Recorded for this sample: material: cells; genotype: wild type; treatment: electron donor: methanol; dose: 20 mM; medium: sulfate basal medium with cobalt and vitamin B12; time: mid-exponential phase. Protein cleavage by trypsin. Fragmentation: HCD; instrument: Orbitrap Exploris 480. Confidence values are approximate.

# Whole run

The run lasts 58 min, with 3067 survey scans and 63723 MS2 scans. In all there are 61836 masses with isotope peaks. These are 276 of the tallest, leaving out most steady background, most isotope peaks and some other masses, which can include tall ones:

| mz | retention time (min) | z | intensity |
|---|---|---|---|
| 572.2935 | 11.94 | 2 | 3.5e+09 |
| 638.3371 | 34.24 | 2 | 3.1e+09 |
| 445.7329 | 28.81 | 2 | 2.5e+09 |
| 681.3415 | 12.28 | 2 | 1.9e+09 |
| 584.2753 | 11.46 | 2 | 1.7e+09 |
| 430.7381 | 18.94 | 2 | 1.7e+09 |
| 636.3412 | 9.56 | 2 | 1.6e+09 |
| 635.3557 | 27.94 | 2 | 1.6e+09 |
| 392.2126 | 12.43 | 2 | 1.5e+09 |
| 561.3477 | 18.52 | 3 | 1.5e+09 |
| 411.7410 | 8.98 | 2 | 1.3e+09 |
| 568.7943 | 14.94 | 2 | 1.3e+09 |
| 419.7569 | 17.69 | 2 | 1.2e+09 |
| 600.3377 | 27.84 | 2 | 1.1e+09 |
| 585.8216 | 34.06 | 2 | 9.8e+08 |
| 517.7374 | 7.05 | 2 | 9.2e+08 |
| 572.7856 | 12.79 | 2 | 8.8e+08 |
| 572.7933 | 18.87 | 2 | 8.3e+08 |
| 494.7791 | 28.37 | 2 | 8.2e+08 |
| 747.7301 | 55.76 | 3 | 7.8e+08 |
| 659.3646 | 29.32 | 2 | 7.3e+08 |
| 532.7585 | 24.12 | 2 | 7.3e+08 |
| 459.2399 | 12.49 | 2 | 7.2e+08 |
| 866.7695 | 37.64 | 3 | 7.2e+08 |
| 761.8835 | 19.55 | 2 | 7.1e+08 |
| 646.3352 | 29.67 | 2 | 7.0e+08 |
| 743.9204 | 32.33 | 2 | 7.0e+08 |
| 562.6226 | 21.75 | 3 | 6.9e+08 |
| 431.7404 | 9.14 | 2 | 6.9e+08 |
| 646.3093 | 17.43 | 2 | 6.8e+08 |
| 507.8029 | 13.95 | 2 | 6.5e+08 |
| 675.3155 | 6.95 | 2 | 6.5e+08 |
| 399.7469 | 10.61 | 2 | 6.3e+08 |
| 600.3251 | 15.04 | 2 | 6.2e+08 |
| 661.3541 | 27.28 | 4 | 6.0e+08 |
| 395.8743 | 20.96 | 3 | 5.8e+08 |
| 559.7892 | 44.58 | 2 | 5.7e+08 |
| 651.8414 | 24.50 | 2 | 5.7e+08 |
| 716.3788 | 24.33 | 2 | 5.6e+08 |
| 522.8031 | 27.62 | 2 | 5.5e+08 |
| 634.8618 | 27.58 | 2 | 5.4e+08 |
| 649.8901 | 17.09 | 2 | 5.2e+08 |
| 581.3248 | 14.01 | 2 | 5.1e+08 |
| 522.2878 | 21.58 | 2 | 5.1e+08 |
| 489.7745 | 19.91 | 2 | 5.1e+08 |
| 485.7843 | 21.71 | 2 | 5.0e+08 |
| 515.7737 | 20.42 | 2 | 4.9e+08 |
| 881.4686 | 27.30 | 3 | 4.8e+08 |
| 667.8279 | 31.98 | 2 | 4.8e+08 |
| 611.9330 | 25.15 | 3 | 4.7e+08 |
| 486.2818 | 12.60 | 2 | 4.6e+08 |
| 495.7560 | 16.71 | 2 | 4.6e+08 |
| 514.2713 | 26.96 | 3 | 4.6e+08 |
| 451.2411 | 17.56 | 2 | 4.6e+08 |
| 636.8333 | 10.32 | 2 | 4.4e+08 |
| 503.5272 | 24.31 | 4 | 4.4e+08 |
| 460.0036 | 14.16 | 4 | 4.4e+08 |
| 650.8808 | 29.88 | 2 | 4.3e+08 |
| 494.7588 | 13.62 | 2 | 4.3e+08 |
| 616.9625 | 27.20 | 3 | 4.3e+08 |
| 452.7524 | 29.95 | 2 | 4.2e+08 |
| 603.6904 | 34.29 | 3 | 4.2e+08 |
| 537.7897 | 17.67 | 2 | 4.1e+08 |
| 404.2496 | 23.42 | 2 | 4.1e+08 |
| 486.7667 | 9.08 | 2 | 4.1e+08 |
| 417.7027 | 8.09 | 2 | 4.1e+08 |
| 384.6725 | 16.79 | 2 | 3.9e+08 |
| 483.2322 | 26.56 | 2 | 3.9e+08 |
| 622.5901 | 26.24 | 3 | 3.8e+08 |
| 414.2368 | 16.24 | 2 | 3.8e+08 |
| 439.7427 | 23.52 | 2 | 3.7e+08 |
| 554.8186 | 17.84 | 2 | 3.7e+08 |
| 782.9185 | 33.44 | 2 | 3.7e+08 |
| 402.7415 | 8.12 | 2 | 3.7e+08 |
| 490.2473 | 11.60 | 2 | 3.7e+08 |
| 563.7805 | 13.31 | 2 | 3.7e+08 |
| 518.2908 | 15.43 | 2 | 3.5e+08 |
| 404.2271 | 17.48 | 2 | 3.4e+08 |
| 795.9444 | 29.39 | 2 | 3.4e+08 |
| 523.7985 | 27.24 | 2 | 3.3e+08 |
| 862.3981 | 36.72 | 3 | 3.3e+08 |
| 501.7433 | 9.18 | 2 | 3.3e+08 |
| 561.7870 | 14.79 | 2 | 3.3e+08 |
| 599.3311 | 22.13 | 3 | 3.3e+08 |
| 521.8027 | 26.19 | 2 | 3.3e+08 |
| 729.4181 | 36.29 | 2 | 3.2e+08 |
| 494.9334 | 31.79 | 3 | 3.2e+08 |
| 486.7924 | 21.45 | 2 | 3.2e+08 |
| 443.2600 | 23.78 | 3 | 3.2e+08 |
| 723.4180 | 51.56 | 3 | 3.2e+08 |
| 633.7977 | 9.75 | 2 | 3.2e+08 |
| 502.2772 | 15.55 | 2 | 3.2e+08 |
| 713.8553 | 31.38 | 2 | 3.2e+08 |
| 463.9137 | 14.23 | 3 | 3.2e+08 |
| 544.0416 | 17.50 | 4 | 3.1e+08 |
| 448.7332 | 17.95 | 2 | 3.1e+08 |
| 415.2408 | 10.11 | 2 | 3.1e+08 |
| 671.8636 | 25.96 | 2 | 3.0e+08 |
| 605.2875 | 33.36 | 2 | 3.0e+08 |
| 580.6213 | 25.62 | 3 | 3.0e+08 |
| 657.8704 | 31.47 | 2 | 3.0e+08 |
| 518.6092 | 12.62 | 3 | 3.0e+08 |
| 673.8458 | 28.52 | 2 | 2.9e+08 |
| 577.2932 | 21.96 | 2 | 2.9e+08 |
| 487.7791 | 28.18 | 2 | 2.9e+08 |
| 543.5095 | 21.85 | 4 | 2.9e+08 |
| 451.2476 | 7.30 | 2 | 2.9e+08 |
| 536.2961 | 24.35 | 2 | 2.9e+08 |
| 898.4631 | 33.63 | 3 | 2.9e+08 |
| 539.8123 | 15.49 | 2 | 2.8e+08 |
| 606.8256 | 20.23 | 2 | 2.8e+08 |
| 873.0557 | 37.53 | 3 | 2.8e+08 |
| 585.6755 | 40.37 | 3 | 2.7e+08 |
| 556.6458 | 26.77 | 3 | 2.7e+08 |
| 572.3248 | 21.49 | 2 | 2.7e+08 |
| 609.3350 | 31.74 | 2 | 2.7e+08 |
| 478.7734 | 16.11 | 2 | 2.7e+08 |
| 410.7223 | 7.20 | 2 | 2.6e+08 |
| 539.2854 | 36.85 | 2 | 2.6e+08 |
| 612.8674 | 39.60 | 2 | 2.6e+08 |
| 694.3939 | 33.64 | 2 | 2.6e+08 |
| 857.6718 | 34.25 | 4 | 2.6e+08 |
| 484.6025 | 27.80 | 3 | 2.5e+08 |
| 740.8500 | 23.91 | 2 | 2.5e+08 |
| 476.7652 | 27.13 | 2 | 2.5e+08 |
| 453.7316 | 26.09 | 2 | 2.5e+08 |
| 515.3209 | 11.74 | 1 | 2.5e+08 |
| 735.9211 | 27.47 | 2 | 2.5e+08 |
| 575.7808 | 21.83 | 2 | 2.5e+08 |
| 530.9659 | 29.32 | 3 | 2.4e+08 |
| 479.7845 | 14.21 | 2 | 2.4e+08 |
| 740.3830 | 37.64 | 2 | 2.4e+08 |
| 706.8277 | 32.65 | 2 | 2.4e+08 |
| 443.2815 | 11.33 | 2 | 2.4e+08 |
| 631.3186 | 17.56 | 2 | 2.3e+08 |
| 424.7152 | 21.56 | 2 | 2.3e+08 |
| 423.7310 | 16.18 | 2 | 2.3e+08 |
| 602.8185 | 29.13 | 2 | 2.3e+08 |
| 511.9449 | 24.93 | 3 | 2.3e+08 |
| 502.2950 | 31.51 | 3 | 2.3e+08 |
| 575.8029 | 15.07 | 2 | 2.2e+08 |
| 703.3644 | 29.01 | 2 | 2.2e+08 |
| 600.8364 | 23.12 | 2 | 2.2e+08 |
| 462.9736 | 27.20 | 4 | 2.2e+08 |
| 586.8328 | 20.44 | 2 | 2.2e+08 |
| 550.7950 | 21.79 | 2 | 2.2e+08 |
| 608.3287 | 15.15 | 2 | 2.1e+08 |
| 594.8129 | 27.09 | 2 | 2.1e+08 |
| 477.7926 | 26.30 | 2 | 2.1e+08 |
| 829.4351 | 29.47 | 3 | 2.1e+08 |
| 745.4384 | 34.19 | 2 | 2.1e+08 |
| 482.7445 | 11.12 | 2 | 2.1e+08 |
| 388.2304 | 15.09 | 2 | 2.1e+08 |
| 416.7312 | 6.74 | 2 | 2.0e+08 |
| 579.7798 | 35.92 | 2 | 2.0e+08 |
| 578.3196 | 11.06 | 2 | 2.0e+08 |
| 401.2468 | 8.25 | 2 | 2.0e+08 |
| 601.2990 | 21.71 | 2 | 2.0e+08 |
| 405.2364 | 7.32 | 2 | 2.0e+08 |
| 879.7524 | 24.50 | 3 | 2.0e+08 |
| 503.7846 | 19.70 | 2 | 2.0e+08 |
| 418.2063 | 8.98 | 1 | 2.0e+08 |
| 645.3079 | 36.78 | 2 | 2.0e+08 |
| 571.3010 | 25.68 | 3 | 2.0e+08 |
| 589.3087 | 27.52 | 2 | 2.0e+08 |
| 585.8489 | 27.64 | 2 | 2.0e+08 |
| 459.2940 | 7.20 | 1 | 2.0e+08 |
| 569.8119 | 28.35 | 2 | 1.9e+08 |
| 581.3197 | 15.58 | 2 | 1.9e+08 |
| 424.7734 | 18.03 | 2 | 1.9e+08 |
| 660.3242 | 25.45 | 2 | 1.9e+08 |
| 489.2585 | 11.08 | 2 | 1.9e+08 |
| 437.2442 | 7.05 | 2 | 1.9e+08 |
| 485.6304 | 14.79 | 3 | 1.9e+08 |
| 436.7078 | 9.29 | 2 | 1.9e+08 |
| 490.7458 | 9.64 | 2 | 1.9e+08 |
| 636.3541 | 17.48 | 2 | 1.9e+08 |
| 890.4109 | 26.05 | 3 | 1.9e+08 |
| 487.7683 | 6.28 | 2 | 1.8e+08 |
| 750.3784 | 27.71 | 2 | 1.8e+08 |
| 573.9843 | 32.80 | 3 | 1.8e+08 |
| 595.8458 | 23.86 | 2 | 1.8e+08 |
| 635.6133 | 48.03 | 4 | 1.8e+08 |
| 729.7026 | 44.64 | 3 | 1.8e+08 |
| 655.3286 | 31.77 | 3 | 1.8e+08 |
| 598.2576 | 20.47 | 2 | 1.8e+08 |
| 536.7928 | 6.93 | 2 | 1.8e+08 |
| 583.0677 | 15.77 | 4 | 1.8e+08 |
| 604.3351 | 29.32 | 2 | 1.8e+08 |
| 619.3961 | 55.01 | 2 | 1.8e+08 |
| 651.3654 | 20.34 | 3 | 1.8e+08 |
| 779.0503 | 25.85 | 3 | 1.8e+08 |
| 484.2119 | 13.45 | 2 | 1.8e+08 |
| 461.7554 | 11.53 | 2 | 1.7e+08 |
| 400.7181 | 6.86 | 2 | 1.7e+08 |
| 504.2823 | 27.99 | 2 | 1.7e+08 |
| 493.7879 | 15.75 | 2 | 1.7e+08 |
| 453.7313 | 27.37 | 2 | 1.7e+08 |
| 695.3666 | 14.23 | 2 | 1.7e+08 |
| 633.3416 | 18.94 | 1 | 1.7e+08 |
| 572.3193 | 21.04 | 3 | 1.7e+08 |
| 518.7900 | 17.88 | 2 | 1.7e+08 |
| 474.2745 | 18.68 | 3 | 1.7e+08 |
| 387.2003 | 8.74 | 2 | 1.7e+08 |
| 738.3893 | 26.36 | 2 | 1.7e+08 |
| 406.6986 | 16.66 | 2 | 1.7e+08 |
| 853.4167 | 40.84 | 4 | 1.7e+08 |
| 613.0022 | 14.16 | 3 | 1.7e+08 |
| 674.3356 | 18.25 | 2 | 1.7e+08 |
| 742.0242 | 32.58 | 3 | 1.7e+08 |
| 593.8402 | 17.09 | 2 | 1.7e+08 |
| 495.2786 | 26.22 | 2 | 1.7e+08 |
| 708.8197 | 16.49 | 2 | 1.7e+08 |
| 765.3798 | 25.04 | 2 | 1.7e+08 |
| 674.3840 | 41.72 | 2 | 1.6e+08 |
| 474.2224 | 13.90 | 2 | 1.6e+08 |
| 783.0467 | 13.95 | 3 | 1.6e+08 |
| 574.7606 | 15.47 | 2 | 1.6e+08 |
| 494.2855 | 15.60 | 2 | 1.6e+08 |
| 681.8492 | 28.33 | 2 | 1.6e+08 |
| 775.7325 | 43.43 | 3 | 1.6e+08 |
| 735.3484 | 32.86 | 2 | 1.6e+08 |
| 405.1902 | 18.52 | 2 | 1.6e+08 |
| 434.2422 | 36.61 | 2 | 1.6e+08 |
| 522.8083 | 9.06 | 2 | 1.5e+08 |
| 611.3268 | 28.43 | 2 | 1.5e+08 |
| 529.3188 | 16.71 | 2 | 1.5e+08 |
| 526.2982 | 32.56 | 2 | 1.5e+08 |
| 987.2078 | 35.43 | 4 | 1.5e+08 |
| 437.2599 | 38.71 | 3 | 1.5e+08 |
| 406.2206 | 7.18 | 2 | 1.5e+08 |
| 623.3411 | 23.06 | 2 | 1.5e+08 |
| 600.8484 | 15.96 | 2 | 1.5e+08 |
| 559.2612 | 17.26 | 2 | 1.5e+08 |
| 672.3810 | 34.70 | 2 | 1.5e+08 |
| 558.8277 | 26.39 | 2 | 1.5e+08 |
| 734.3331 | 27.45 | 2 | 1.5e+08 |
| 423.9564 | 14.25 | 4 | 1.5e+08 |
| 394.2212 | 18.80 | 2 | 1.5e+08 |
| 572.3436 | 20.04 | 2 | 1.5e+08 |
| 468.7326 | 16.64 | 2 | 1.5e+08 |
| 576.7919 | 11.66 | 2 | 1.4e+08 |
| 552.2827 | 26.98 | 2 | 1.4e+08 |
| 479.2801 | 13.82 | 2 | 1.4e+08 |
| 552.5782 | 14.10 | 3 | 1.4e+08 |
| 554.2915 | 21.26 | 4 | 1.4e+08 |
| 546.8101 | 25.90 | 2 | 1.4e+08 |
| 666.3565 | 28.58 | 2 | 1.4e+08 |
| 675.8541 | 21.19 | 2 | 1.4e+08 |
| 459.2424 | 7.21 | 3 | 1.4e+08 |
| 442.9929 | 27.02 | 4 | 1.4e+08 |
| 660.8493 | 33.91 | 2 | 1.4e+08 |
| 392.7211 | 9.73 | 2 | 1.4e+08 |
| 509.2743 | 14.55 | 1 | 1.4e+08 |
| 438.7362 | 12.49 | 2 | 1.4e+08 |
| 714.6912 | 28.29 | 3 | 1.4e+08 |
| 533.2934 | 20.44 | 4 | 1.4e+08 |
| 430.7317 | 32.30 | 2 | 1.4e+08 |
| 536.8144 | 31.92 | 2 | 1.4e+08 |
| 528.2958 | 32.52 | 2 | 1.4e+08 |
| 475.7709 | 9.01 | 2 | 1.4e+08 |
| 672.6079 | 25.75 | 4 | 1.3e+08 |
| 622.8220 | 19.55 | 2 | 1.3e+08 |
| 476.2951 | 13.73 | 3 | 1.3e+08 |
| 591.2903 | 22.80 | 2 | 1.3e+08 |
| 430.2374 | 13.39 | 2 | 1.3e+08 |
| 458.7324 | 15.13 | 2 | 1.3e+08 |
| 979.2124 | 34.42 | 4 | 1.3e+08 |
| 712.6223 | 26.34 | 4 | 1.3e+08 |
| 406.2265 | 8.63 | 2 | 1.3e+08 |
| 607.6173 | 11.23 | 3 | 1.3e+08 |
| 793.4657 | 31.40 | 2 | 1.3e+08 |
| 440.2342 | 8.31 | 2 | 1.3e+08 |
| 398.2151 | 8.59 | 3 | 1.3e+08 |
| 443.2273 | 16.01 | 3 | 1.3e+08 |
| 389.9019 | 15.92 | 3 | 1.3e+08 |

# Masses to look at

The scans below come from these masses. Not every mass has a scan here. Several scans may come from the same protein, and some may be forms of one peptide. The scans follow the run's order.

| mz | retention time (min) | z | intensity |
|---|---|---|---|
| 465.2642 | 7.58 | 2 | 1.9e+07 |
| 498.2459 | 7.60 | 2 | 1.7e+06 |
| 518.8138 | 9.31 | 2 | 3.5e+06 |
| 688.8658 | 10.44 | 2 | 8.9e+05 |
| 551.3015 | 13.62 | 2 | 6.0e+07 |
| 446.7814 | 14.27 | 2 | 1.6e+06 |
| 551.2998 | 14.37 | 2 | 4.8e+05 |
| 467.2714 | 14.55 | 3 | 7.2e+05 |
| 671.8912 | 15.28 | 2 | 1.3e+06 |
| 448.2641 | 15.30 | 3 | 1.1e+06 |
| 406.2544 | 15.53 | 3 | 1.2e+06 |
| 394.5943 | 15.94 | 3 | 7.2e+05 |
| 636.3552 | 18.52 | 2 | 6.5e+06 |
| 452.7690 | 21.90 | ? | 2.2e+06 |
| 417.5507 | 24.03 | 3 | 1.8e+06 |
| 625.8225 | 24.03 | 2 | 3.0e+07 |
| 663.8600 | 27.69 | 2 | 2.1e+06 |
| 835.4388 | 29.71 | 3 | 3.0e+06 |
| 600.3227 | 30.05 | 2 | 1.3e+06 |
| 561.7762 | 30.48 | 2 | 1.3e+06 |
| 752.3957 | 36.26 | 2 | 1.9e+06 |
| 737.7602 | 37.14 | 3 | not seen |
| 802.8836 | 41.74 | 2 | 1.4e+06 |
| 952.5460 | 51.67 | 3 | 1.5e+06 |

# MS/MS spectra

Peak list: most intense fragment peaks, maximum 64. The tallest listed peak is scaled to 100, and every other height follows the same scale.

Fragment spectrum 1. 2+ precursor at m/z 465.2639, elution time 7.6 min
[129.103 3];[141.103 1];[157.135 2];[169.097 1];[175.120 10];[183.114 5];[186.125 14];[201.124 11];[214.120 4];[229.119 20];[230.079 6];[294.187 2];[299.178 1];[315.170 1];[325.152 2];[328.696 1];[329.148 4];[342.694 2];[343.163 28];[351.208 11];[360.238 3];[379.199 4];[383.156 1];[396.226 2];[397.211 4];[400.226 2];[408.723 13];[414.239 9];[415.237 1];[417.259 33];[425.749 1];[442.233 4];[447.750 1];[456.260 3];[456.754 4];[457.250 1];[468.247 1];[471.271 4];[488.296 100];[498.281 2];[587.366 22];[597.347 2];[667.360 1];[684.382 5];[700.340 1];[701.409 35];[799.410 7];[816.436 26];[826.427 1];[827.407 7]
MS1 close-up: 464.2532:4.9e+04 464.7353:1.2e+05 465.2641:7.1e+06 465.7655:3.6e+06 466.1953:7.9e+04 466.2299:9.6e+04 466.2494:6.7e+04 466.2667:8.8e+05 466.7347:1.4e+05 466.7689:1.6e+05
Peak identities: [(488.296, "y5"), (701.409, "y7"), (417.259, "y4"), (343.163, "b3"), (816.436, "y8"), (587.366, "y6"), (229.119, "b2"), (186.125, "GK internal"), (408.723, "y8++"), (201.124, "a2"), (351.208, "y7++"), (175.120, "y1"), (414.239, "a4"), (799.410, "y8-NH3"), (230.079, "DN internal"), (684.382, "y7-NH3"), (214.120, "NV internal"), (471.271, "y5-NH3"), (456.754, "precursor-NH3++"), (329.148, "DNV internal"), (442.233, "b4"), (360.238, "y3"), (456.260, "precursor-H2O++"), (342.694, "y7-NH3++"), (294.187, "y6++"), (325.152, "b3-H2O"), (315.170, "a3")]
Peptide candidates:
#1 LDNVAGGKR, probability 99%

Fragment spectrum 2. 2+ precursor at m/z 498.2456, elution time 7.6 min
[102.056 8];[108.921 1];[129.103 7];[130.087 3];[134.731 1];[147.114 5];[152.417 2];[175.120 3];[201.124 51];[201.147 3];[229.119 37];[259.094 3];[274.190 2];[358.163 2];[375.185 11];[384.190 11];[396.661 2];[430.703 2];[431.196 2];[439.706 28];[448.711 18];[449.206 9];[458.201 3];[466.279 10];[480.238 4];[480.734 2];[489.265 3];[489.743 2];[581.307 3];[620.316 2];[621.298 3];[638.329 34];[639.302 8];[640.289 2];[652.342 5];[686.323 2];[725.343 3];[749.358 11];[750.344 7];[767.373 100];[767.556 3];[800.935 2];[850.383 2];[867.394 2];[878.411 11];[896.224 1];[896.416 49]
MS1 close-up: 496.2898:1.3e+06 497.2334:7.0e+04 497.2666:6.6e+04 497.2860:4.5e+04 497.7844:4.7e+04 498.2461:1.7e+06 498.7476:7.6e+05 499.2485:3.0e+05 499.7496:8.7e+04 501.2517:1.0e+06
Peak identities: [(767.373, "y6"), (201.124, "a2"), (896.416, "y7"), (229.119, "b2"), (638.329, "y5"), (439.706, "y7-H2O++"), (448.711, "y7++"), (749.358, "y6-H2O"), (375.185, "y6-H2O++"), (878.411, "y7-H2O"), (384.190, "y6++"), (466.279, "y3"), (102.056, "E immonium"), (750.344, "y6-NH3"), (129.103, "y1-H2O"), (147.114, "y1"), (621.298, "y5-NH3"), (458.201, "EGDR internal"), (130.087, "y1-NH3"), (259.094, "EE internal"), (581.307, "y4"), (358.163, "b3"), (620.316, "y5-H2O")]
Peptide candidates:
#1 VEEGDRYK, probability 99%

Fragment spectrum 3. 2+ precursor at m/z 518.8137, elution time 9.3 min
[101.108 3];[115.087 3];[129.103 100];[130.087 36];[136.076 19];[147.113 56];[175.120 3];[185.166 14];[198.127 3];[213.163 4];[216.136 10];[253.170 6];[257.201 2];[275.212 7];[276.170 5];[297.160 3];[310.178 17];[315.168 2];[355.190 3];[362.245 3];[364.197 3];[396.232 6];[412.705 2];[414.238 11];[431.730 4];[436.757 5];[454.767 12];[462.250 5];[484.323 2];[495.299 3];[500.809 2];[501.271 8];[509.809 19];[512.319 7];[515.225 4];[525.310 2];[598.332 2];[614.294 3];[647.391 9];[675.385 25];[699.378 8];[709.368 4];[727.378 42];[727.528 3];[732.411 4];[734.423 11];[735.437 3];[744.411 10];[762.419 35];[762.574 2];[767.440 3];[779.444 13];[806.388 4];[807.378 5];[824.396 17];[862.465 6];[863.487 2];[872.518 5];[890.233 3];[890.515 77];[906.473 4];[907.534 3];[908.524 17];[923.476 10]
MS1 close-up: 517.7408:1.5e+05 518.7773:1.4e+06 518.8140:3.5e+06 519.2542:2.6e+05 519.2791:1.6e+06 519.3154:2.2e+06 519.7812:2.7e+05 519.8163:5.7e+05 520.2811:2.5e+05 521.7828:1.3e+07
Peak identities: [(129.103, "y1-H2O"), (890.515, "b7"), (147.113, "y1"), (130.087, "y1-NH3"), (762.419, "b6"), (675.385, "b5"), (136.076, "Y immonium"), (509.809, "precursor-H2O++"), (734.423, "a6"), (744.411, "b6-H2O"), (216.136, "SK internal"), (647.391, "a5"), (512.319, "b4"), (275.212, "y2"), (253.170, "b2-NH3"), (436.757, "b7-H2O++"), (872.518, "b7-H2O"), (101.108, "K immonium"), (767.440, "y6"), (362.245, "y3"), (198.127, "SK-H2O internal"), (495.299, "b4-NH3"), (525.310, "y4"), (257.201, "y2-H2O")]
Peptide candidates:
#1 IRELYSKK, probability 99%

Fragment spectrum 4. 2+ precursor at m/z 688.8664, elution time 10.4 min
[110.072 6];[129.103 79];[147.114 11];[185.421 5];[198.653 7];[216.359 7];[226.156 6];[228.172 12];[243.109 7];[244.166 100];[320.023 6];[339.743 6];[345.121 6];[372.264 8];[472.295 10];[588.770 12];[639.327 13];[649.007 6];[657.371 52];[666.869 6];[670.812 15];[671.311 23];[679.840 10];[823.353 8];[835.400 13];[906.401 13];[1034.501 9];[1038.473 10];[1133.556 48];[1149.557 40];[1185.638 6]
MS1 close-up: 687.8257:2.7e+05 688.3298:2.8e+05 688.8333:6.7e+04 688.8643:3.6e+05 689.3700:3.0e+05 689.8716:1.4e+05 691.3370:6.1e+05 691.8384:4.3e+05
Peak identities: [(244.166, "y2"), (129.103, "y1-H2O"), (1133.556, "b10"), (1149.557, "y10"), (639.327, "y11++"), (835.400, "y7"), (228.172, "b2"), (147.114, "y1"), (243.109, "NQ internal"), (226.156, "y2-H2O")]
Peptide candidates:
#1 VKSQVNQAYDPK, probability 90%

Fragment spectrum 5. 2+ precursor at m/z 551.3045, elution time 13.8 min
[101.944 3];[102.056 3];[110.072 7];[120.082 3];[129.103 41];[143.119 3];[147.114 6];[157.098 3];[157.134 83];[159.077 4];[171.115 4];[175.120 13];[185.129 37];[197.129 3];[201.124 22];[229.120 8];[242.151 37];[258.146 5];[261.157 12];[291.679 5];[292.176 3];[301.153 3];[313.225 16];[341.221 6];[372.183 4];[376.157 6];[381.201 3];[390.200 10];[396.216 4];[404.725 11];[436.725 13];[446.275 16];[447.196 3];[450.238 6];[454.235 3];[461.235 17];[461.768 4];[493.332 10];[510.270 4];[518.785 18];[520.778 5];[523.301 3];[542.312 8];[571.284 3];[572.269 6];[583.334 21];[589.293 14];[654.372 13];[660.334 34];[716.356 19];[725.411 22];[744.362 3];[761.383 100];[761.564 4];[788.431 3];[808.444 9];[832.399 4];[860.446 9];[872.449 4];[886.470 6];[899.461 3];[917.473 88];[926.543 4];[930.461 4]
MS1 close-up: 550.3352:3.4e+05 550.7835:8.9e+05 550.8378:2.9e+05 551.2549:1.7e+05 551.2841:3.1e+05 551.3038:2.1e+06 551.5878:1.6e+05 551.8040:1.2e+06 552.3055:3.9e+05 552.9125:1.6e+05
Peak identities: [(761.383, "y8"), (917.473, "y10"), (157.134, "a2"), (129.103, "y1-H2O"), (185.129, "b2"), (242.151, "b3"), (660.334, "y7"), (201.124, "VT internal"), (461.235, "y5"), (313.225, "a4"), (589.293, "y6"), (261.157, "y3"), (390.200, "y4"), (860.446, "y9"), (341.221, "b4"), (450.238, "y10-H2O++"), (572.269, "y6-NH3"), (147.114, "y1"), (258.146, "GVT internal"), (171.115, "LG internal"), (143.119, "LG-CO internal"), (301.153, "TAQ internal"), (899.461, "y10-H2O"), (571.284, "y6-H2O"), (744.362, "y8-NH3"), (102.056, "E immonium"), (157.098, "GV internal")]
Peptide candidates:
#1 ALGVTAQAEGGK, probability 99%

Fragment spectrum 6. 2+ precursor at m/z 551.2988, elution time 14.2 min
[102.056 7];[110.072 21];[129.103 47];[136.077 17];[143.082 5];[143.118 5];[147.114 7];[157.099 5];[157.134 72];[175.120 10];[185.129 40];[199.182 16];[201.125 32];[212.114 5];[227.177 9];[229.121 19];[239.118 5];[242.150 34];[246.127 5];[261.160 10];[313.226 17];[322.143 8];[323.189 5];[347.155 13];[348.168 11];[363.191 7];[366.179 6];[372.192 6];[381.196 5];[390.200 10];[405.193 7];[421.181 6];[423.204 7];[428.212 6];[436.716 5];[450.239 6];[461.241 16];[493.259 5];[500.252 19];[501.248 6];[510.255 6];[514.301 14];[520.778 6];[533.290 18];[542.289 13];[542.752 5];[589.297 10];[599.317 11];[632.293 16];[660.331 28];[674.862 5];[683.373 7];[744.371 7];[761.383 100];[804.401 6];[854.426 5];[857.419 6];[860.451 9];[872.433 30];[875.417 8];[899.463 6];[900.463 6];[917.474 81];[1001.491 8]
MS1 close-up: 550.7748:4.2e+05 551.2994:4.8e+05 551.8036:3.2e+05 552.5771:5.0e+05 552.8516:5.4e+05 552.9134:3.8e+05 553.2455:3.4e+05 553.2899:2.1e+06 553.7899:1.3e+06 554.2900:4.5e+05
The same precursor as scan 5 and at about the same time. Recurring here: scan 5's y3, y4, y5, y6, y7, y8, y9 and y10.
Peak identities: [(761.383, "y8"), (917.474, "y10"), (157.134, "a2"), (129.103, "y1-H2O"), (185.129, "b2"), (242.150, "b3"), (201.125, "VT internal"), (660.331, "y7"), (461.241, "y5"), (589.297, "y6"), (261.160, "y3"), (390.200, "y4"), (860.451, "y9"), (102.056, "E immonium"), (147.114, "y1"), (900.463, "y10-H2O iso1"), (372.192, "y4-H2O"), (450.239, "y10-H2O++"), (899.463, "y10-H2O"), (157.099, "GV internal"), (381.196, "y8++")]
Peptide candidates:
#1 ALGVTAQAEGGK, probability 99%

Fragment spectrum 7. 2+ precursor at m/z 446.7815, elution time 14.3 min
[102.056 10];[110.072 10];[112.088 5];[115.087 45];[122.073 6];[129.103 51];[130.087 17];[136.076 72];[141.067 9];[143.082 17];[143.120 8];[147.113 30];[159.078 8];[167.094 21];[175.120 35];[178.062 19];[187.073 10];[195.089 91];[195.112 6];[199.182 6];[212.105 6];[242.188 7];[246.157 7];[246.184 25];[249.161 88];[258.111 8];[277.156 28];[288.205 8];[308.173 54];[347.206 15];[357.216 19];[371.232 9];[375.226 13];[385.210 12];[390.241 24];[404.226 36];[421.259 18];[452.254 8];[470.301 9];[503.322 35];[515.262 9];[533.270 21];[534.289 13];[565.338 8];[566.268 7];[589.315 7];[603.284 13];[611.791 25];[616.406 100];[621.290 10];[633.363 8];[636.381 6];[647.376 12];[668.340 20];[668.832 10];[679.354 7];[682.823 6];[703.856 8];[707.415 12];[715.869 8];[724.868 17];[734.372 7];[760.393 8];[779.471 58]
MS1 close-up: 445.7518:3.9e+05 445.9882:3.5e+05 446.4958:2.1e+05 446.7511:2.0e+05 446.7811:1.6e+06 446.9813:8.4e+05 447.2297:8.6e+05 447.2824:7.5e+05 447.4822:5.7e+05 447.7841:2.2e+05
Peak identities: [(616.406, "y5"), (249.161, "a2"), (136.076, "Y immonium"), (779.471, "y6"), (129.103, "y1-H2O"), (503.322, "y4"), (147.113, "y1"), (277.156, "b2"), (246.184, "y2"), (390.241, "b3"), (357.216, "y3-H2O"), (130.087, "y1-NH3"), (375.226, "y3"), (647.376, "b5"), (102.056, "E immonium"), (470.301, "IKEV internal"), (371.232, "IKE internal"), (242.188, "IK internal")]
Peptide candidates:
#1 LYIKEVK, probability 95%
Likely also present: ADAALYAAK (2+), giving b2 187.073, b3 258.111, y4 452.254, y5 565.338, y7 707.415

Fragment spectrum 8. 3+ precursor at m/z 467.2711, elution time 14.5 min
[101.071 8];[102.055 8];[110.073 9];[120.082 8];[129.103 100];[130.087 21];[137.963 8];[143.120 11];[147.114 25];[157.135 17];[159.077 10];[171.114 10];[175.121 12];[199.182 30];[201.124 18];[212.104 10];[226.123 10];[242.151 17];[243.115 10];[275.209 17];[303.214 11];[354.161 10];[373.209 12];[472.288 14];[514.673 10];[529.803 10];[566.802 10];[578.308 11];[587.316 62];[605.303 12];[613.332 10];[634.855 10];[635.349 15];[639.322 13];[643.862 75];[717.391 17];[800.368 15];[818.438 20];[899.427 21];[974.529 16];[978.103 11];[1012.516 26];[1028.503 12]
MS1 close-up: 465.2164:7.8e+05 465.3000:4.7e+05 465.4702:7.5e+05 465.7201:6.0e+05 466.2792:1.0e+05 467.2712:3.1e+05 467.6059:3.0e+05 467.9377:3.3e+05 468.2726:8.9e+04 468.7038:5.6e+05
Peak identities: [(129.103, "y1-H2O"), (643.862, "y13++"), (147.114, "y1"), (130.087, "y1-NH3"), (818.438, "y8"), (242.151, "b2"), (717.391, "y7"), (275.209, "y2"), (974.529, "y10"), (635.349, "y13-NH3++"), (634.855, "y13-H2O++"), (101.071, "Q immonium")]
Peptide candidates:
#1 IQAIGVTGNGDVKK, probability 98%

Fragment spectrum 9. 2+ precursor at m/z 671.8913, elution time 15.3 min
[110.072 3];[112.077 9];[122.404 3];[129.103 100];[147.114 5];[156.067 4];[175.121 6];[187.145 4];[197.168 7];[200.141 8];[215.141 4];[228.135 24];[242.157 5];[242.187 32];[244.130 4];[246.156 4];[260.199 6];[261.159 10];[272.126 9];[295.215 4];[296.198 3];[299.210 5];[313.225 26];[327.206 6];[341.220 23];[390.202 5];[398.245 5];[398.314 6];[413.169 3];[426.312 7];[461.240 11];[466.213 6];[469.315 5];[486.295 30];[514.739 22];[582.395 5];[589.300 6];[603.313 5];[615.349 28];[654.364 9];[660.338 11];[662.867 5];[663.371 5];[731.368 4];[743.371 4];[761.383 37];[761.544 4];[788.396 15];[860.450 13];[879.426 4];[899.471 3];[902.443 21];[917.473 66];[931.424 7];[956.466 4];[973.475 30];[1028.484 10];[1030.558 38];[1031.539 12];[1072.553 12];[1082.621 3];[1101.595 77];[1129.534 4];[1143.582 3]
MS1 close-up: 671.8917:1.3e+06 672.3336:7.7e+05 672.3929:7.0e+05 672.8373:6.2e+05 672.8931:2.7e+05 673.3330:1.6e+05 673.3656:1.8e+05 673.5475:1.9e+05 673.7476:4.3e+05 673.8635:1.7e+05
Against scan 5, this peptide measures about 241.17 Da heavier. The peaks in common include scan 5's y3, y4, y5, y6, y7, y8, y9 and y10. Shifted by that mass: scan 5's b2 to 426.312 (b4 here), b4 to 582.395 (b6 here).
Peak identities: [(129.103, "y1-H2O"), (1101.595, "y12"), (917.473, "y10"), (1030.558, "y11"), (761.383, "y8"), (242.187, "b2"), (615.349, "y13++"), (313.225, "b3"), (341.220, "ALGV internal"), (860.450, "y9"), (461.240, "y5"), (660.338, "y7"), (261.159, "y3"), (200.141, "KA internal"), (426.312, "b4"), (398.314, "a4"), (589.300, "y6"), (663.371, "precursor-NH3++"), (147.114, "y1"), (390.202, "y4"), (582.395, "b6"), (244.130, "y3-NH3"), (295.215, "b3-H2O"), (743.371, "y8-H2O"), (296.198, "b3-NH3"), (1082.621, "b11"), (899.471, "y10-H2O")]
Peptide candidates:
#1 LKALGVTAQAEGGK, probability 99%

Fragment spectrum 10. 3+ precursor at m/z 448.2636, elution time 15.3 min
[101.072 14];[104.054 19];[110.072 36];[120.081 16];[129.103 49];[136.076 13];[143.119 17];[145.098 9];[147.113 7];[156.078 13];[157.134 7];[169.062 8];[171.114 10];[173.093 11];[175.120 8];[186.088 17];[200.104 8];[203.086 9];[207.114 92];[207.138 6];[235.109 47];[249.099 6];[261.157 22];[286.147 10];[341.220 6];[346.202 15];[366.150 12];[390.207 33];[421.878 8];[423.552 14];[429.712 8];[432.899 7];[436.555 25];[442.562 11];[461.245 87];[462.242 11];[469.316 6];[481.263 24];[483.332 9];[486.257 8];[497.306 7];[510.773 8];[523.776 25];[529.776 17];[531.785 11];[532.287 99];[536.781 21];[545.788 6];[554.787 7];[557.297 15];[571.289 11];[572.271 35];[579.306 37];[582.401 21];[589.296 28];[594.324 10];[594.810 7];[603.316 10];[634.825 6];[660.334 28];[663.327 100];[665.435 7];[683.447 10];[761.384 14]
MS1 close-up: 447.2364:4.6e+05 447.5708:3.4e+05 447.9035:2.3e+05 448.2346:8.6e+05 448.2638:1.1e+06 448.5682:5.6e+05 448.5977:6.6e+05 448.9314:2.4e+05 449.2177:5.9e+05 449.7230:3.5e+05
The same neutral mass as scan 9, at another charge and at about the same time. Recurring here: that scan's b6, y1, y3, y6, y7 and y8.
Peak identities: [(129.103, "y1-H2O"), (572.271, "y6-NH3"), (660.334, "y7"), (589.296, "y6"), (261.157, "y3"), (582.401, "b6"), (761.384, "y8"), (101.072, "Q immonium"), (571.289, "y6-H2O"), (286.147, "y6-H2O++"), (683.447, "b7"), (483.332, "b5"), (665.435, "b7-H2O"), (147.113, "y1")]
Peptide candidates:
#1 LKALGVTAQAEGGK, probability 90%

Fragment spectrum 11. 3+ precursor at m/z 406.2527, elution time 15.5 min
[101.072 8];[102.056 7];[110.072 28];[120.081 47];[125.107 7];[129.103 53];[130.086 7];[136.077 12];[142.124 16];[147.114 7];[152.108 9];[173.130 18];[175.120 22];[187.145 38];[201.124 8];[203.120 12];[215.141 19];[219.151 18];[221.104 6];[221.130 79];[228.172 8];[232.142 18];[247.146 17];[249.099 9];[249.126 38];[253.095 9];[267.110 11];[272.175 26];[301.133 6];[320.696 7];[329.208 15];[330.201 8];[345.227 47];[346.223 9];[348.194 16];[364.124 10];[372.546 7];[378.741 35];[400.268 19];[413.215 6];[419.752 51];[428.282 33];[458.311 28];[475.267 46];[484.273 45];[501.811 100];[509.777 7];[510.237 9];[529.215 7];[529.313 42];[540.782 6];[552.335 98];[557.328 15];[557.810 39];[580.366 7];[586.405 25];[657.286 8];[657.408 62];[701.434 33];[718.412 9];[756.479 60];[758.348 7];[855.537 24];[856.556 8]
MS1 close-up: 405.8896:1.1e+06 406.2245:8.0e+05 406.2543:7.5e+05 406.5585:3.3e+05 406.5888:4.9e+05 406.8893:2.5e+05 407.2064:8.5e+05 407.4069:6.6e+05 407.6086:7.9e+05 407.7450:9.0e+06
Peak identities: [(501.811, "y8++"), (552.335, "y9++"), (657.408, "y5"), (756.479, "y6"), (120.081, "F immonium"), (529.313, "y4"), (187.145, "a2"), (378.741, "y6++"), (428.282, "y7++"), (272.175, "y2"), (855.537, "y7"), (175.120, "y1"), (400.268, "y3"), (215.141, "b2"), (219.151, "FV-CO internal"), (247.146, "FV internal"), (348.194, "TFV internal"), (329.208, "y5++"), (228.172, "VK internal"), (102.056, "E immonium"), (320.696, "y5-NH3++")]
Peptide candidates:
#1 LTFVVKEKPR, probability 99%
Likely also present: TFEHDKILGR (3+), giving y2 232.142, b2 249.126, y3 345.227, y4 458.311, y5 586.405, y6 701.434, b6 758.348

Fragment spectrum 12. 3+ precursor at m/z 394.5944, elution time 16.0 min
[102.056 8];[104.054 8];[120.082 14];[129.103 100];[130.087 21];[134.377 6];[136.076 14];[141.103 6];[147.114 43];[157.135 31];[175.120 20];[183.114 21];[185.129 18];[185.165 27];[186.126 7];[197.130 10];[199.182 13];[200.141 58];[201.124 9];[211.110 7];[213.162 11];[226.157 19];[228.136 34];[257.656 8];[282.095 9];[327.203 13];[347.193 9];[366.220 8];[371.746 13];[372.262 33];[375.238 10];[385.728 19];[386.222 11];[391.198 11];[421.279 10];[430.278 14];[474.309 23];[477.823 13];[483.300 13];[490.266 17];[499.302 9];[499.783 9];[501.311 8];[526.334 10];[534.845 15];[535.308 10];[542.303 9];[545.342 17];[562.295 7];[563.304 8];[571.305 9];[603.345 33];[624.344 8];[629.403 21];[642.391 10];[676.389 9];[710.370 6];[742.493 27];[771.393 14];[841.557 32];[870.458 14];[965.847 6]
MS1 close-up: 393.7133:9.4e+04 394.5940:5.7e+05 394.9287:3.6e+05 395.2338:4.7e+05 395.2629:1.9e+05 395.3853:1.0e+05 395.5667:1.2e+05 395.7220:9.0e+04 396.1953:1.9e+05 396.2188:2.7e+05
Peak identities: [(129.103, "y1-H2O"), (200.141, "a2"), (147.114, "y1"), (228.136, "b2"), (372.262, "y3"), (841.557, "y7"), (742.493, "y6"), (130.087, "y1-NH3"), (629.403, "y5"), (534.845, "y9++"), (371.746, "y6++"), (477.823, "y8++"), (327.203, "NIV internal"), (483.300, "y4-H2O"), (421.279, "y7++"), (526.334, "y9-NH3++"), (501.311, "y4"), (102.056, "E immonium"), (211.110, "b2-NH3")]
Peptide candidates:
#1 LNIVIKEPKK, probability 99%

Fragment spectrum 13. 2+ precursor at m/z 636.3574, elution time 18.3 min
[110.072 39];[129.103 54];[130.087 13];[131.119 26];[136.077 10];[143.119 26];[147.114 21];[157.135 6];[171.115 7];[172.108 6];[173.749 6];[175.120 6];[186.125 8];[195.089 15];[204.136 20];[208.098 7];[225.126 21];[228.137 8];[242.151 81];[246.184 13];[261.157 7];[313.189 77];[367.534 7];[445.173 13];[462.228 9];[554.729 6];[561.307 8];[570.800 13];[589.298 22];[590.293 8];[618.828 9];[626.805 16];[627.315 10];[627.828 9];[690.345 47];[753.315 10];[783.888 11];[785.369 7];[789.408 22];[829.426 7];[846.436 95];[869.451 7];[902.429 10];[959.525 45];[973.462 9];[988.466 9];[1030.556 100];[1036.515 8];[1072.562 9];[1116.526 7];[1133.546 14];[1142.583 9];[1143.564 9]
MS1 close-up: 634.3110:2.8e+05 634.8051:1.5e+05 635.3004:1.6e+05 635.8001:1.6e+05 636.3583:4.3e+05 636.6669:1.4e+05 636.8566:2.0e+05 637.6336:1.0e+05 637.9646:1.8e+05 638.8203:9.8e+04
Against scan 8, this peptide measures about 128.09 Da lighter. Shared peaks include scan 8's b2 and y1. Moved by the same mass: that scan's y7 to 589.298 (y6 here), y8 to 690.345 (y7 here), y10 to 846.436 (y9 here).
Peak identities: [(1030.556, "y11"), (846.436, "y9"), (242.151, "b2"), (313.189, "b3"), (129.103, "y1-H2O"), (690.345, "y7"), (959.525, "y10"), (143.119, "IG-CO internal"), (789.408, "y8"), (589.298, "y6"), (225.126, "b2-NH3"), (147.114, "y1"), (246.184, "y2"), (130.087, "y1-NH3"), (171.115, "IG internal")]
Peptide candidates:
#1 IQAIGVTGNGDVK, probability 99%

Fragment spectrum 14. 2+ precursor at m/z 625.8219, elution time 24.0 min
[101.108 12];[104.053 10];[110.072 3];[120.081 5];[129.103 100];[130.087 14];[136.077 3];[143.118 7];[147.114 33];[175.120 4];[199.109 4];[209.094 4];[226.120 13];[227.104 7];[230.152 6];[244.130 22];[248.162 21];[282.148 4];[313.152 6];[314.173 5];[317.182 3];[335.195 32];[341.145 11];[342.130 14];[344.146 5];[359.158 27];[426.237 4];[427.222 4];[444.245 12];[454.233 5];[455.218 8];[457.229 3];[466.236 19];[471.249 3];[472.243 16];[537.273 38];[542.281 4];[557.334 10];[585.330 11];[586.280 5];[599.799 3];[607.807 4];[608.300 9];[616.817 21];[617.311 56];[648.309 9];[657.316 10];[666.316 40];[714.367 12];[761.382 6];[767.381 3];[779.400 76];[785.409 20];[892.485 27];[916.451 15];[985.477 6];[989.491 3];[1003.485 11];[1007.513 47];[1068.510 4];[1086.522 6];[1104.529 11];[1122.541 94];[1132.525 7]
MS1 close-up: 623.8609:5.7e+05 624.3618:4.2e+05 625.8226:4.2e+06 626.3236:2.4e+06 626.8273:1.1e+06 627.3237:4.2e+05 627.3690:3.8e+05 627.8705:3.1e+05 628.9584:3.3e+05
Peak identities: [(129.103, "y1-H2O"), (1122.541, "y10"), (779.400, "y7"), (617.311, "precursor-NH3++"), (1007.513, "y9"), (666.316, "y6"), (537.273, "y5"), (147.114, "y1"), (335.195, "y3"), (359.158, "b3"), (892.485, "y8"), (244.130, "b2"), (248.162, "y2"), (616.817, "precursor-H2O++"), (785.409, "b7"), (466.236, "y4"), (472.243, "b4"), (916.451, "b8"), (130.087, "y1-NH3"), (342.130, "b3-NH3"), (226.120, "b2-H2O"), (444.245, "a4"), (714.367, "b6"), (101.108, "a1"), (1104.529, "b10"), (585.330, "b5"), (341.145, "b3-H2O"), (1003.485, "b9"), (557.334, "a5"), (104.053, "M immonium"), (648.309, "y6-H2O"), (455.218, "b4-NH3"), (227.104, "b2-NH3"), (985.477, "b9-H2O"), (1086.522, "b10-H2O"), (230.152, "y2-H2O"), (344.146, "DDI internal"), (454.233, "b4-H2O"), (314.173, "LEA internal"), (457.229, "DDIL internal"), (317.182, "y3-H2O"), (471.249, "DILE internal")]
Peptide candidates:
#1 KDDILEAMSTK, probability 99%

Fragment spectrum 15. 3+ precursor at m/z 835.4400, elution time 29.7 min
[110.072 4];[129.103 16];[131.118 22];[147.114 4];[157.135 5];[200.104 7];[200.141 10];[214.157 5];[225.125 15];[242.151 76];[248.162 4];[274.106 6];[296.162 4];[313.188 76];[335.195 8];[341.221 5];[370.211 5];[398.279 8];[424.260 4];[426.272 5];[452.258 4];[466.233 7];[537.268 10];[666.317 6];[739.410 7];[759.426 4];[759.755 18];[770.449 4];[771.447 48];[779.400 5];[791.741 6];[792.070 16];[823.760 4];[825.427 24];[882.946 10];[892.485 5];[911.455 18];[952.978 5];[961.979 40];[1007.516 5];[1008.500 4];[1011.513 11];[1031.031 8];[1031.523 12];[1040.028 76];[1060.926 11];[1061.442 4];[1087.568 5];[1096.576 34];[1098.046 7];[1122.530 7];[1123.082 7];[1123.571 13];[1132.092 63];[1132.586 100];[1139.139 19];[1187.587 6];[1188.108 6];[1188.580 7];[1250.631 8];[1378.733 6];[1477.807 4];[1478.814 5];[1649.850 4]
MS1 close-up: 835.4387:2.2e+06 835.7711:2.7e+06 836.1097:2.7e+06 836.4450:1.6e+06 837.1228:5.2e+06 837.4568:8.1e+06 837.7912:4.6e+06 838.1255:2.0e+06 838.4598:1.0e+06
Relative to scan 13, the neutral mass is about 1232.60 Da heavier. Recurring here: that scan's b2, b3 and y1.
Peak identities: [(1132.586, "y22++ iso1"), (242.151, "b2"), (1040.028, "y20++"), (313.188, "b3"), (1132.092, "y22++"), (961.979, "y18++"), (1096.576, "y21++"), (825.427, "y15++"), (911.455, "y17++"), (129.103, "y1-H2O"), (225.125, "b2-NH3"), (1123.571, "y22-NH3++"), (1031.523, "y20-NH3++"), (1011.513, "y19++"), (537.268, "y5"), (882.946, "y16++"), (398.279, "a4"), (1031.031, "y20-H2O++"), (1250.631, "y11"), (335.195, "y3"), (466.233, "y4"), (739.410, "y13++"), (1123.082, "y22-H2O++"), (200.104, "QA internal"), (1122.530, "y10"), (274.106, "TGN[Deamidated] internal"), (666.317, "y6"), (1378.733, "y12"), (1187.587, "y23-NH3++"), (892.485, "y8"), (1007.516, "y9"), (779.400, "y7"), (426.272, "b4"), (370.211, "QAIG internal"), (1087.568, "y21-H2O++"), (952.978, "y18-H2O++"), (341.221, "AIGV internal"), (214.157, "a2"), (1478.814, "y13 iso1"), (296.162, "b3-NH3"), (1477.807, "y13"), (1649.850, "y15"), (248.162, "y2"), (147.114, "y1")]
Peptide candidates:
#1 IQAIGVTGN[Deamidated]GDVKKDDILEAMSTK, probability 99%

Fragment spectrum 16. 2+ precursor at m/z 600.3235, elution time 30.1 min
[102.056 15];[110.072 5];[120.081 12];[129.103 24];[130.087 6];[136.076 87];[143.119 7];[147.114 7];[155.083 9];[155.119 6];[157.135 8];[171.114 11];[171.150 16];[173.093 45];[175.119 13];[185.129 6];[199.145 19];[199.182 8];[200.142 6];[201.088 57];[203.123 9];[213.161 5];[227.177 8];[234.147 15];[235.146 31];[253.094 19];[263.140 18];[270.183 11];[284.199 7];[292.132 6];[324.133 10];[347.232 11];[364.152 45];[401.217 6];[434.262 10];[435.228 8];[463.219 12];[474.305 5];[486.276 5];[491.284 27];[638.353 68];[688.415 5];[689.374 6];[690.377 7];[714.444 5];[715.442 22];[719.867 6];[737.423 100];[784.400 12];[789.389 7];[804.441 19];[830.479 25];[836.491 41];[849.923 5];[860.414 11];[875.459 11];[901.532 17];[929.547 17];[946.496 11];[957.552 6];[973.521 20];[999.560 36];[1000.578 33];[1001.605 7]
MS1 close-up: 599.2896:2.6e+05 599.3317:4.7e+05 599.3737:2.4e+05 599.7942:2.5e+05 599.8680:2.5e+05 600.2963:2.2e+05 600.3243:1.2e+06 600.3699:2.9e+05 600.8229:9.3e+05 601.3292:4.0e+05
Peak identities: [(737.423, "y7"), (136.076, "Y immonium"), (638.353, "y6"), (201.088, "b2"), (173.093, "a2"), (364.152, "b3"), (836.491, "y8"), (999.560, "y9"), (235.146, "YV-CO internal"), (491.284, "y5"), (129.103, "y1-H2O"), (199.145, "VV internal"), (263.140, "YV internal"), (171.150, "VV-CO internal"), (234.147, "y2"), (102.056, "E immonium"), (120.081, "F immonium"), (463.219, "b4"), (347.232, "y3"), (434.262, "y4"), (435.228, "a4"), (147.114, "y1"), (130.087, "y1-NH3"), (292.132, "FGS internal")]
Peptide candidates:
#1 AEYVVFGSISK, probability 99%

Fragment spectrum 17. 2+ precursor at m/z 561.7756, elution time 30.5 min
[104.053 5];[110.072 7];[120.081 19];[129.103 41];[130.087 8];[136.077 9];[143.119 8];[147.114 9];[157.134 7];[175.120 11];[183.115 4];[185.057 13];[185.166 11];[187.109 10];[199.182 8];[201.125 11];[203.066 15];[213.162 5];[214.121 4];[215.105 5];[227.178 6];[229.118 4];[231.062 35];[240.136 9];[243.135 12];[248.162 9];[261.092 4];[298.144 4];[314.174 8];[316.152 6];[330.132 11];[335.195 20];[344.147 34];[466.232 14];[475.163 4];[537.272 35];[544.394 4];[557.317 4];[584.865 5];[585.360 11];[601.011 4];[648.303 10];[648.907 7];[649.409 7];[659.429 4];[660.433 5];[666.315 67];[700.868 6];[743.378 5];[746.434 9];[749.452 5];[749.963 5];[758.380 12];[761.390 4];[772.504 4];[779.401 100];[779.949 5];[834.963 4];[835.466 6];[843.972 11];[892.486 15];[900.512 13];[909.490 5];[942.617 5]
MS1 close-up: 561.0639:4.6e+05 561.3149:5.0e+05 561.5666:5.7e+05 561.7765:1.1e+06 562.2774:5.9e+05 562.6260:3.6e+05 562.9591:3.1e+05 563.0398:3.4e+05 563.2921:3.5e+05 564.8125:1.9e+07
Relative to scan 14, the neutral mass is about 128.09 Da lighter. The peaks in common include scan 14's y1, y2, y3, y4, y5, y6, y7 and y8. Moved by the same mass: that scan's b3 to 231.062 (b2 here), b4 to 344.147 (b3 here).
Peak identities: [(779.401, "y7"), (666.315, "y6"), (129.103, "y1-H2O"), (537.272, "y5"), (231.062, "b2"), (344.147, "b3"), (335.195, "y3"), (892.486, "y8"), (203.066, "a2"), (466.232, "y4"), (243.135, "LE internal"), (201.125, "DI-CO internal"), (648.303, "y6-H2O"), (147.114, "y1"), (248.162, "y2"), (199.182, "IL-CO internal"), (314.174, "LEA internal"), (130.087, "y1-NH3"), (316.152, "a3"), (227.178, "IL internal"), (104.053, "M immonium"), (229.118, "DI internal"), (761.390, "y7-H2O")]
Peptide candidates:
#1 DDILEAMSTK, probability 99%

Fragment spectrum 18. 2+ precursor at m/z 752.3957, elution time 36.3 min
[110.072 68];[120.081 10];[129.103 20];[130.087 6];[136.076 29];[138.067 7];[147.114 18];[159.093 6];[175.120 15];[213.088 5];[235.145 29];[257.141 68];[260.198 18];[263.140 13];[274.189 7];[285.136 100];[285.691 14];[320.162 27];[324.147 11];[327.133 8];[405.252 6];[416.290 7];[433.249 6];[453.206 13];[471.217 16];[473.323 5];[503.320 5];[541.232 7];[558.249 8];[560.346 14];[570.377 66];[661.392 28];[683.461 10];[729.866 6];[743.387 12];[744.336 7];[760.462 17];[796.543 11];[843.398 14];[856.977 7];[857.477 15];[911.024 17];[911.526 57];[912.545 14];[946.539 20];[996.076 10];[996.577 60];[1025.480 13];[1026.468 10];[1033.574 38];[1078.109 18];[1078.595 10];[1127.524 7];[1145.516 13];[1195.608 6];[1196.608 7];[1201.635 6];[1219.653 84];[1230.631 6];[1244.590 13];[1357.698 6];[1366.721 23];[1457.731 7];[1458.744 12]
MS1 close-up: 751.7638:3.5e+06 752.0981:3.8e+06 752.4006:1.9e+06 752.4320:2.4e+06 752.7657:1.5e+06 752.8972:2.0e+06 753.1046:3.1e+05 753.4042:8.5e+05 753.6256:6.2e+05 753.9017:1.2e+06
Peak identities: [(285.136, "b2"), (1219.653, "y11"), (110.072, "H immonium"), (257.141, "a2"), (1033.574, "y10"), (661.392, "y7"), (1366.721, "y12"), (129.103, "y1-H2O"), (946.539, "y9"), (260.198, "y2"), (147.114, "y1"), (760.462, "y8"), (471.217, "b3"), (843.398, "b6"), (560.346, "y6"), (453.206, "b3-H2O"), (1145.516, "b10"), (1244.590, "b11"), (743.387, "precursor-H2O++"), (120.081, "F immonium"), (558.249, "b4"), (744.336, "b5"), (416.290, "y4"), (130.087, "y1-NH3"), (1201.635, "y11-H2O"), (159.093, "W immonium"), (503.320, "y5")]
Peptide candidates:
#1 HFWSWVTGSGVLK, probability 99%
Likely also present: VYGLPLRDEGELDLLPGLKR (3+), giving y1 175.120, b2 263.140, b3 320.162, b4 433.249, y4 473.323, y5 570.377, y6 683.461, y7 796.543, b13 1457.731

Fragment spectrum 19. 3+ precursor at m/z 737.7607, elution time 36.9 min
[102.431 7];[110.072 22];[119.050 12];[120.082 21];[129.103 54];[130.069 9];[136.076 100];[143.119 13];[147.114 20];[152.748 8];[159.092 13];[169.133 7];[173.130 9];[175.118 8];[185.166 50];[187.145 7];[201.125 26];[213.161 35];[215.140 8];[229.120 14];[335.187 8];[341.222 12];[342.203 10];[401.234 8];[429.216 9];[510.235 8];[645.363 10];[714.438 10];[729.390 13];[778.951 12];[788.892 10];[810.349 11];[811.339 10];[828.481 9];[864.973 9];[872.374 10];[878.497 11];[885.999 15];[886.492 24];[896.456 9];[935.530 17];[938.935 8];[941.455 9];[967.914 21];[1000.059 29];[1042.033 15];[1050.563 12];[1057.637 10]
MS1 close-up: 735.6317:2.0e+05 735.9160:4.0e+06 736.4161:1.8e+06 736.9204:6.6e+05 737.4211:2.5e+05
Peak identities: [(129.103, "y1-H2O"), (185.166, "a2"), (213.161, "b2"), (1000.059, "y18++"), (147.114, "y1"), (935.530, "y17++"), (885.999, "y16++"), (778.951, "y14++"), (342.203, "b3"), (714.438, "y13++"), (828.481, "y15++"), (187.145, "y3++")]
Peptide candidates:
#1 IVEVDVEGNSILDKEVVILK, probability 90%

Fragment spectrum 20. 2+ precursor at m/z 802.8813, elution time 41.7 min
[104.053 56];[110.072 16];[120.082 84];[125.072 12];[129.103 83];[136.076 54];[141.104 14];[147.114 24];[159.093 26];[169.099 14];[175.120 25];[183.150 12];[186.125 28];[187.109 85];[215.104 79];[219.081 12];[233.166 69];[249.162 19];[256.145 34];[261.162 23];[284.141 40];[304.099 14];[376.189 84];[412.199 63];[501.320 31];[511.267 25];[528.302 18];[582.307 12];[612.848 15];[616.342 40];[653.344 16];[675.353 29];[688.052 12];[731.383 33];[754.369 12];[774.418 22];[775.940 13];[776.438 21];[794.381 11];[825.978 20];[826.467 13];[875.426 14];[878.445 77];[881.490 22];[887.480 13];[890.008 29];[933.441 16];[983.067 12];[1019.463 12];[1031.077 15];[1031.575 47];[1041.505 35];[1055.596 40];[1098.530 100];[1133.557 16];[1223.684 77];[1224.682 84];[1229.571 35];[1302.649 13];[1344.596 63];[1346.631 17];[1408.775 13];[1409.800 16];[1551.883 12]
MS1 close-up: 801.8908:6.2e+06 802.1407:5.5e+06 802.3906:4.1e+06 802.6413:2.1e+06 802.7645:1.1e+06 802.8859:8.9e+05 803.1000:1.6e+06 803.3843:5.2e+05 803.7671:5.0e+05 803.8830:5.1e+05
Peak identities: [(1098.530, "y9"), (120.082, "F immonium"), (376.189, "b3"), (878.445, "y7"), (233.166, "a2"), (1344.596, "y11"), (104.053, "M immonium"), (136.076, "Y immonium"), (616.342, "y5"), (1229.571, "y10"), (1041.505, "y8"), (501.320, "y4"), (175.120, "y1"), (261.162, "b2"), (304.099, "DMG internal")]
Peptide candidates:
#1 LFDMGYFDDVQVR, probability 99%
Likely also present: DVMPWQVAAGKPAPALVGGDLWK (3+), giving y1 147.114, b2 215.104, y6 675.353, y7 774.418, y10 1055.596, y12 1223.684

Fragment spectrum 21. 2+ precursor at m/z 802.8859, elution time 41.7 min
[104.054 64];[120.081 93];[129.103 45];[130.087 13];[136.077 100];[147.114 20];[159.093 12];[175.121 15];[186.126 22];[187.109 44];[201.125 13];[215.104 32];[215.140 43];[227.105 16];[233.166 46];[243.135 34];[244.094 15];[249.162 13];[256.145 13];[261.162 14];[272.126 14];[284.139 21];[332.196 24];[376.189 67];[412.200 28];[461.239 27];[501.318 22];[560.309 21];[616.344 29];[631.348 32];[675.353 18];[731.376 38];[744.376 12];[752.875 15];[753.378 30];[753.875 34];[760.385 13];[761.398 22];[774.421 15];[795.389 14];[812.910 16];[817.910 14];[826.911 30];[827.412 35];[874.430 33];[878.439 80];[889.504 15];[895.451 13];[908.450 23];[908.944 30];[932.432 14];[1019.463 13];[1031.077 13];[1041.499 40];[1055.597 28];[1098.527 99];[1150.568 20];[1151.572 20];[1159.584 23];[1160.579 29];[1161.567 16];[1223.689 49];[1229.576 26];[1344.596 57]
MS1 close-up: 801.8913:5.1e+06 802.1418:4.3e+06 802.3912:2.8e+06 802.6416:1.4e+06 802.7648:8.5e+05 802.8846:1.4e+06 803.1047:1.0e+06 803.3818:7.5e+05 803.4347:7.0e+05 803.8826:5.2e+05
Same precursor as scan 20 and at about the same time. Shared peaks include scan 20's y1, y4, y5, y7, y8, y9, y10 and y11.
Peak identities: [(136.077, "Y immonium"), (1098.527, "y9"), (120.081, "F immonium"), (878.439, "y7"), (376.189, "b3"), (104.054, "M immonium"), (1344.596, "y11"), (233.166, "a2"), (187.109, "DV-CO internal"), (1041.499, "y8"), (731.376, "y6"), (215.104, "DV internal"), (616.344, "y5"), (1229.576, "y10"), (501.318, "y4"), (175.121, "y1"), (261.162, "b2")]
Peptide candidates:
#1 LFDMGYFDDVQVR, probability 90%
Likely also present: EIIDGKHDELPEGAFYMVGDINEAVENAK (4+), giving y1 147.114, b2 243.135, y3 332.196, y4 461.239, y5 560.309, y6 631.348, y7 760.385, y8 874.430, b8 908.450

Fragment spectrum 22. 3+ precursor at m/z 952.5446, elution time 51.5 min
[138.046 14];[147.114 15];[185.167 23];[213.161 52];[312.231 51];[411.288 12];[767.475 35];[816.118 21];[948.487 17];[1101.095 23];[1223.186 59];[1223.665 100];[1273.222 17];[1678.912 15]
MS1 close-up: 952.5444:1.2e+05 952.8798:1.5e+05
Peak identities: [(1223.186, "y24++"), (213.161, "b2"), (312.231, "b3"), (767.475, "y7"), (1101.095, "y22++"), (185.167, "a2"), (147.114, "y1")]
Peptide candidates:
#1 VLVVPFAVNAADALHSVQGSLPPILAEK, probability 60%
#2 something unlisted, probability 40%

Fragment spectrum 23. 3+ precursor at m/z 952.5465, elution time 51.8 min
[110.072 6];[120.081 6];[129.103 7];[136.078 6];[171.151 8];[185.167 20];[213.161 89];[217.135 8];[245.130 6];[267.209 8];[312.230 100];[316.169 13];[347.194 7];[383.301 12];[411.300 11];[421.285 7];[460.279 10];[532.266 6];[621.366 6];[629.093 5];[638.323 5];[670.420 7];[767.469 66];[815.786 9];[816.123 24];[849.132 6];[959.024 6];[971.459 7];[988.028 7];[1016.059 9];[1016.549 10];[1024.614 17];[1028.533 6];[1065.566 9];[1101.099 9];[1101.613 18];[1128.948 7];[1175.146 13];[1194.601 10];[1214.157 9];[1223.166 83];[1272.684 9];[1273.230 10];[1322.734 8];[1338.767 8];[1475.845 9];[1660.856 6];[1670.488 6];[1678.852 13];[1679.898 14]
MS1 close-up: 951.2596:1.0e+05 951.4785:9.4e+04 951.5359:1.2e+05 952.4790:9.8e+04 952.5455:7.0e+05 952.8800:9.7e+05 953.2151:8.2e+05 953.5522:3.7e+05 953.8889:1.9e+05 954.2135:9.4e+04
Peak identities: [(312.230, "b3"), (213.161, "b2"), (1223.166, "y24++"), (767.469, "y7"), (185.167, "a2"), (1024.614, "y10"), (316.169, "PFA internal"), (383.301, "a4"), (411.300, "b4"), (460.279, "y4"), (1016.059, "y20++"), (1214.157, "y24-H2O++"), (1475.845, "y14"), (1065.566, "y21++"), (1101.099, "y22++"), (1272.684, "y25++"), (1338.767, "y13"), (217.135, "PF-CO internal"), (670.420, "y6"), (347.194, "y3"), (421.285, "LPPI internal"), (129.103, "y1-H2O"), (621.366, "PPILAE internal"), (245.130, "PF internal"), (959.024, "y19++"), (120.081, "F immonium"), (110.072, "H immonium")]
Peptide candidates:
#1 VLVVPFAVNAADALHSVQGSLPPILAEK, probability 99%

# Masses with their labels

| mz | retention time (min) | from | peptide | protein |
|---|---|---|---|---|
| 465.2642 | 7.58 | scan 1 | LDNVAGGKR | bamA |
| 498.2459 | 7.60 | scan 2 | VEEGDRYK | bamA |
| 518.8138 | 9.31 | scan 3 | IRELYSKK | bamA |
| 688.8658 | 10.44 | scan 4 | VKSQVNQAYDPK | bamA |
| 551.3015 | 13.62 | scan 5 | ALGVTAQAEGGK | bamA |
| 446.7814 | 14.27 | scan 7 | LYIKEVK | bamA |
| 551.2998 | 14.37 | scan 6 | ALGVTAQAEGGK | bamA |
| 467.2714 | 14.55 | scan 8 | IQAIGVTGNGDVKK | bamA |
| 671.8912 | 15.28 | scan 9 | LKALGVTAQAEGGK | bamA |
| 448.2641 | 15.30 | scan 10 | LKALGVTAQAEGGK | bamA |
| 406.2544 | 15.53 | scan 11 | LTFVVKEKPR | bamA |
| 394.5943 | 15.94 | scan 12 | LNIVIKEPKK | bamA |
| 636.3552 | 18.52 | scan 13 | IQAIGVTGNGDVK | bamA |
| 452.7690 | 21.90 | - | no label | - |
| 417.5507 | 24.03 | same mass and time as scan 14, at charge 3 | KDDILEAMSTK | bamA |
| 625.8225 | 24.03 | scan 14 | KDDILEAMSTK | bamA |
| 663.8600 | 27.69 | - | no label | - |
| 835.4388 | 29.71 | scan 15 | IQAIGVTGN[Deamidated]GDVKKDDILEAMSTK | bamA |
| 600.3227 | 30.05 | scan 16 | AEYVVFGSISK | bamA |
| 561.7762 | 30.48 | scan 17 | DDILEAMSTK | bamA |
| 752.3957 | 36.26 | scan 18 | HFWSWVTGSGVLK | bamA |
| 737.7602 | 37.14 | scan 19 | IVEVDVEGNSILDKEVVILK | bamA |
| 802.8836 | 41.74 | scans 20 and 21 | LFDMGYFDDVQVR | bamA |
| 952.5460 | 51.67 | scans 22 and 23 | VLVVPFAVNAADALHSVQGSLPPILAEK | bamA |

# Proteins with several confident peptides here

- Scans 1, 2, 3, 4, 5, 6, 7, 8, 9, 10, 11, 12, 13, 14, 15, 16, 17, 18, 19, 20, 21 and 23: 19 peptides of Outer membrane protein assembly factor BamA (bamA, A0A4P6HHS7, Solidesulfovibrio carbinolicus). These scans cover residues 32-73, 90-100, 160-191, 200-255, 272-279, 300-316, 338-350 and 393-400 of its 886 residues. Scan 22 may belong here too.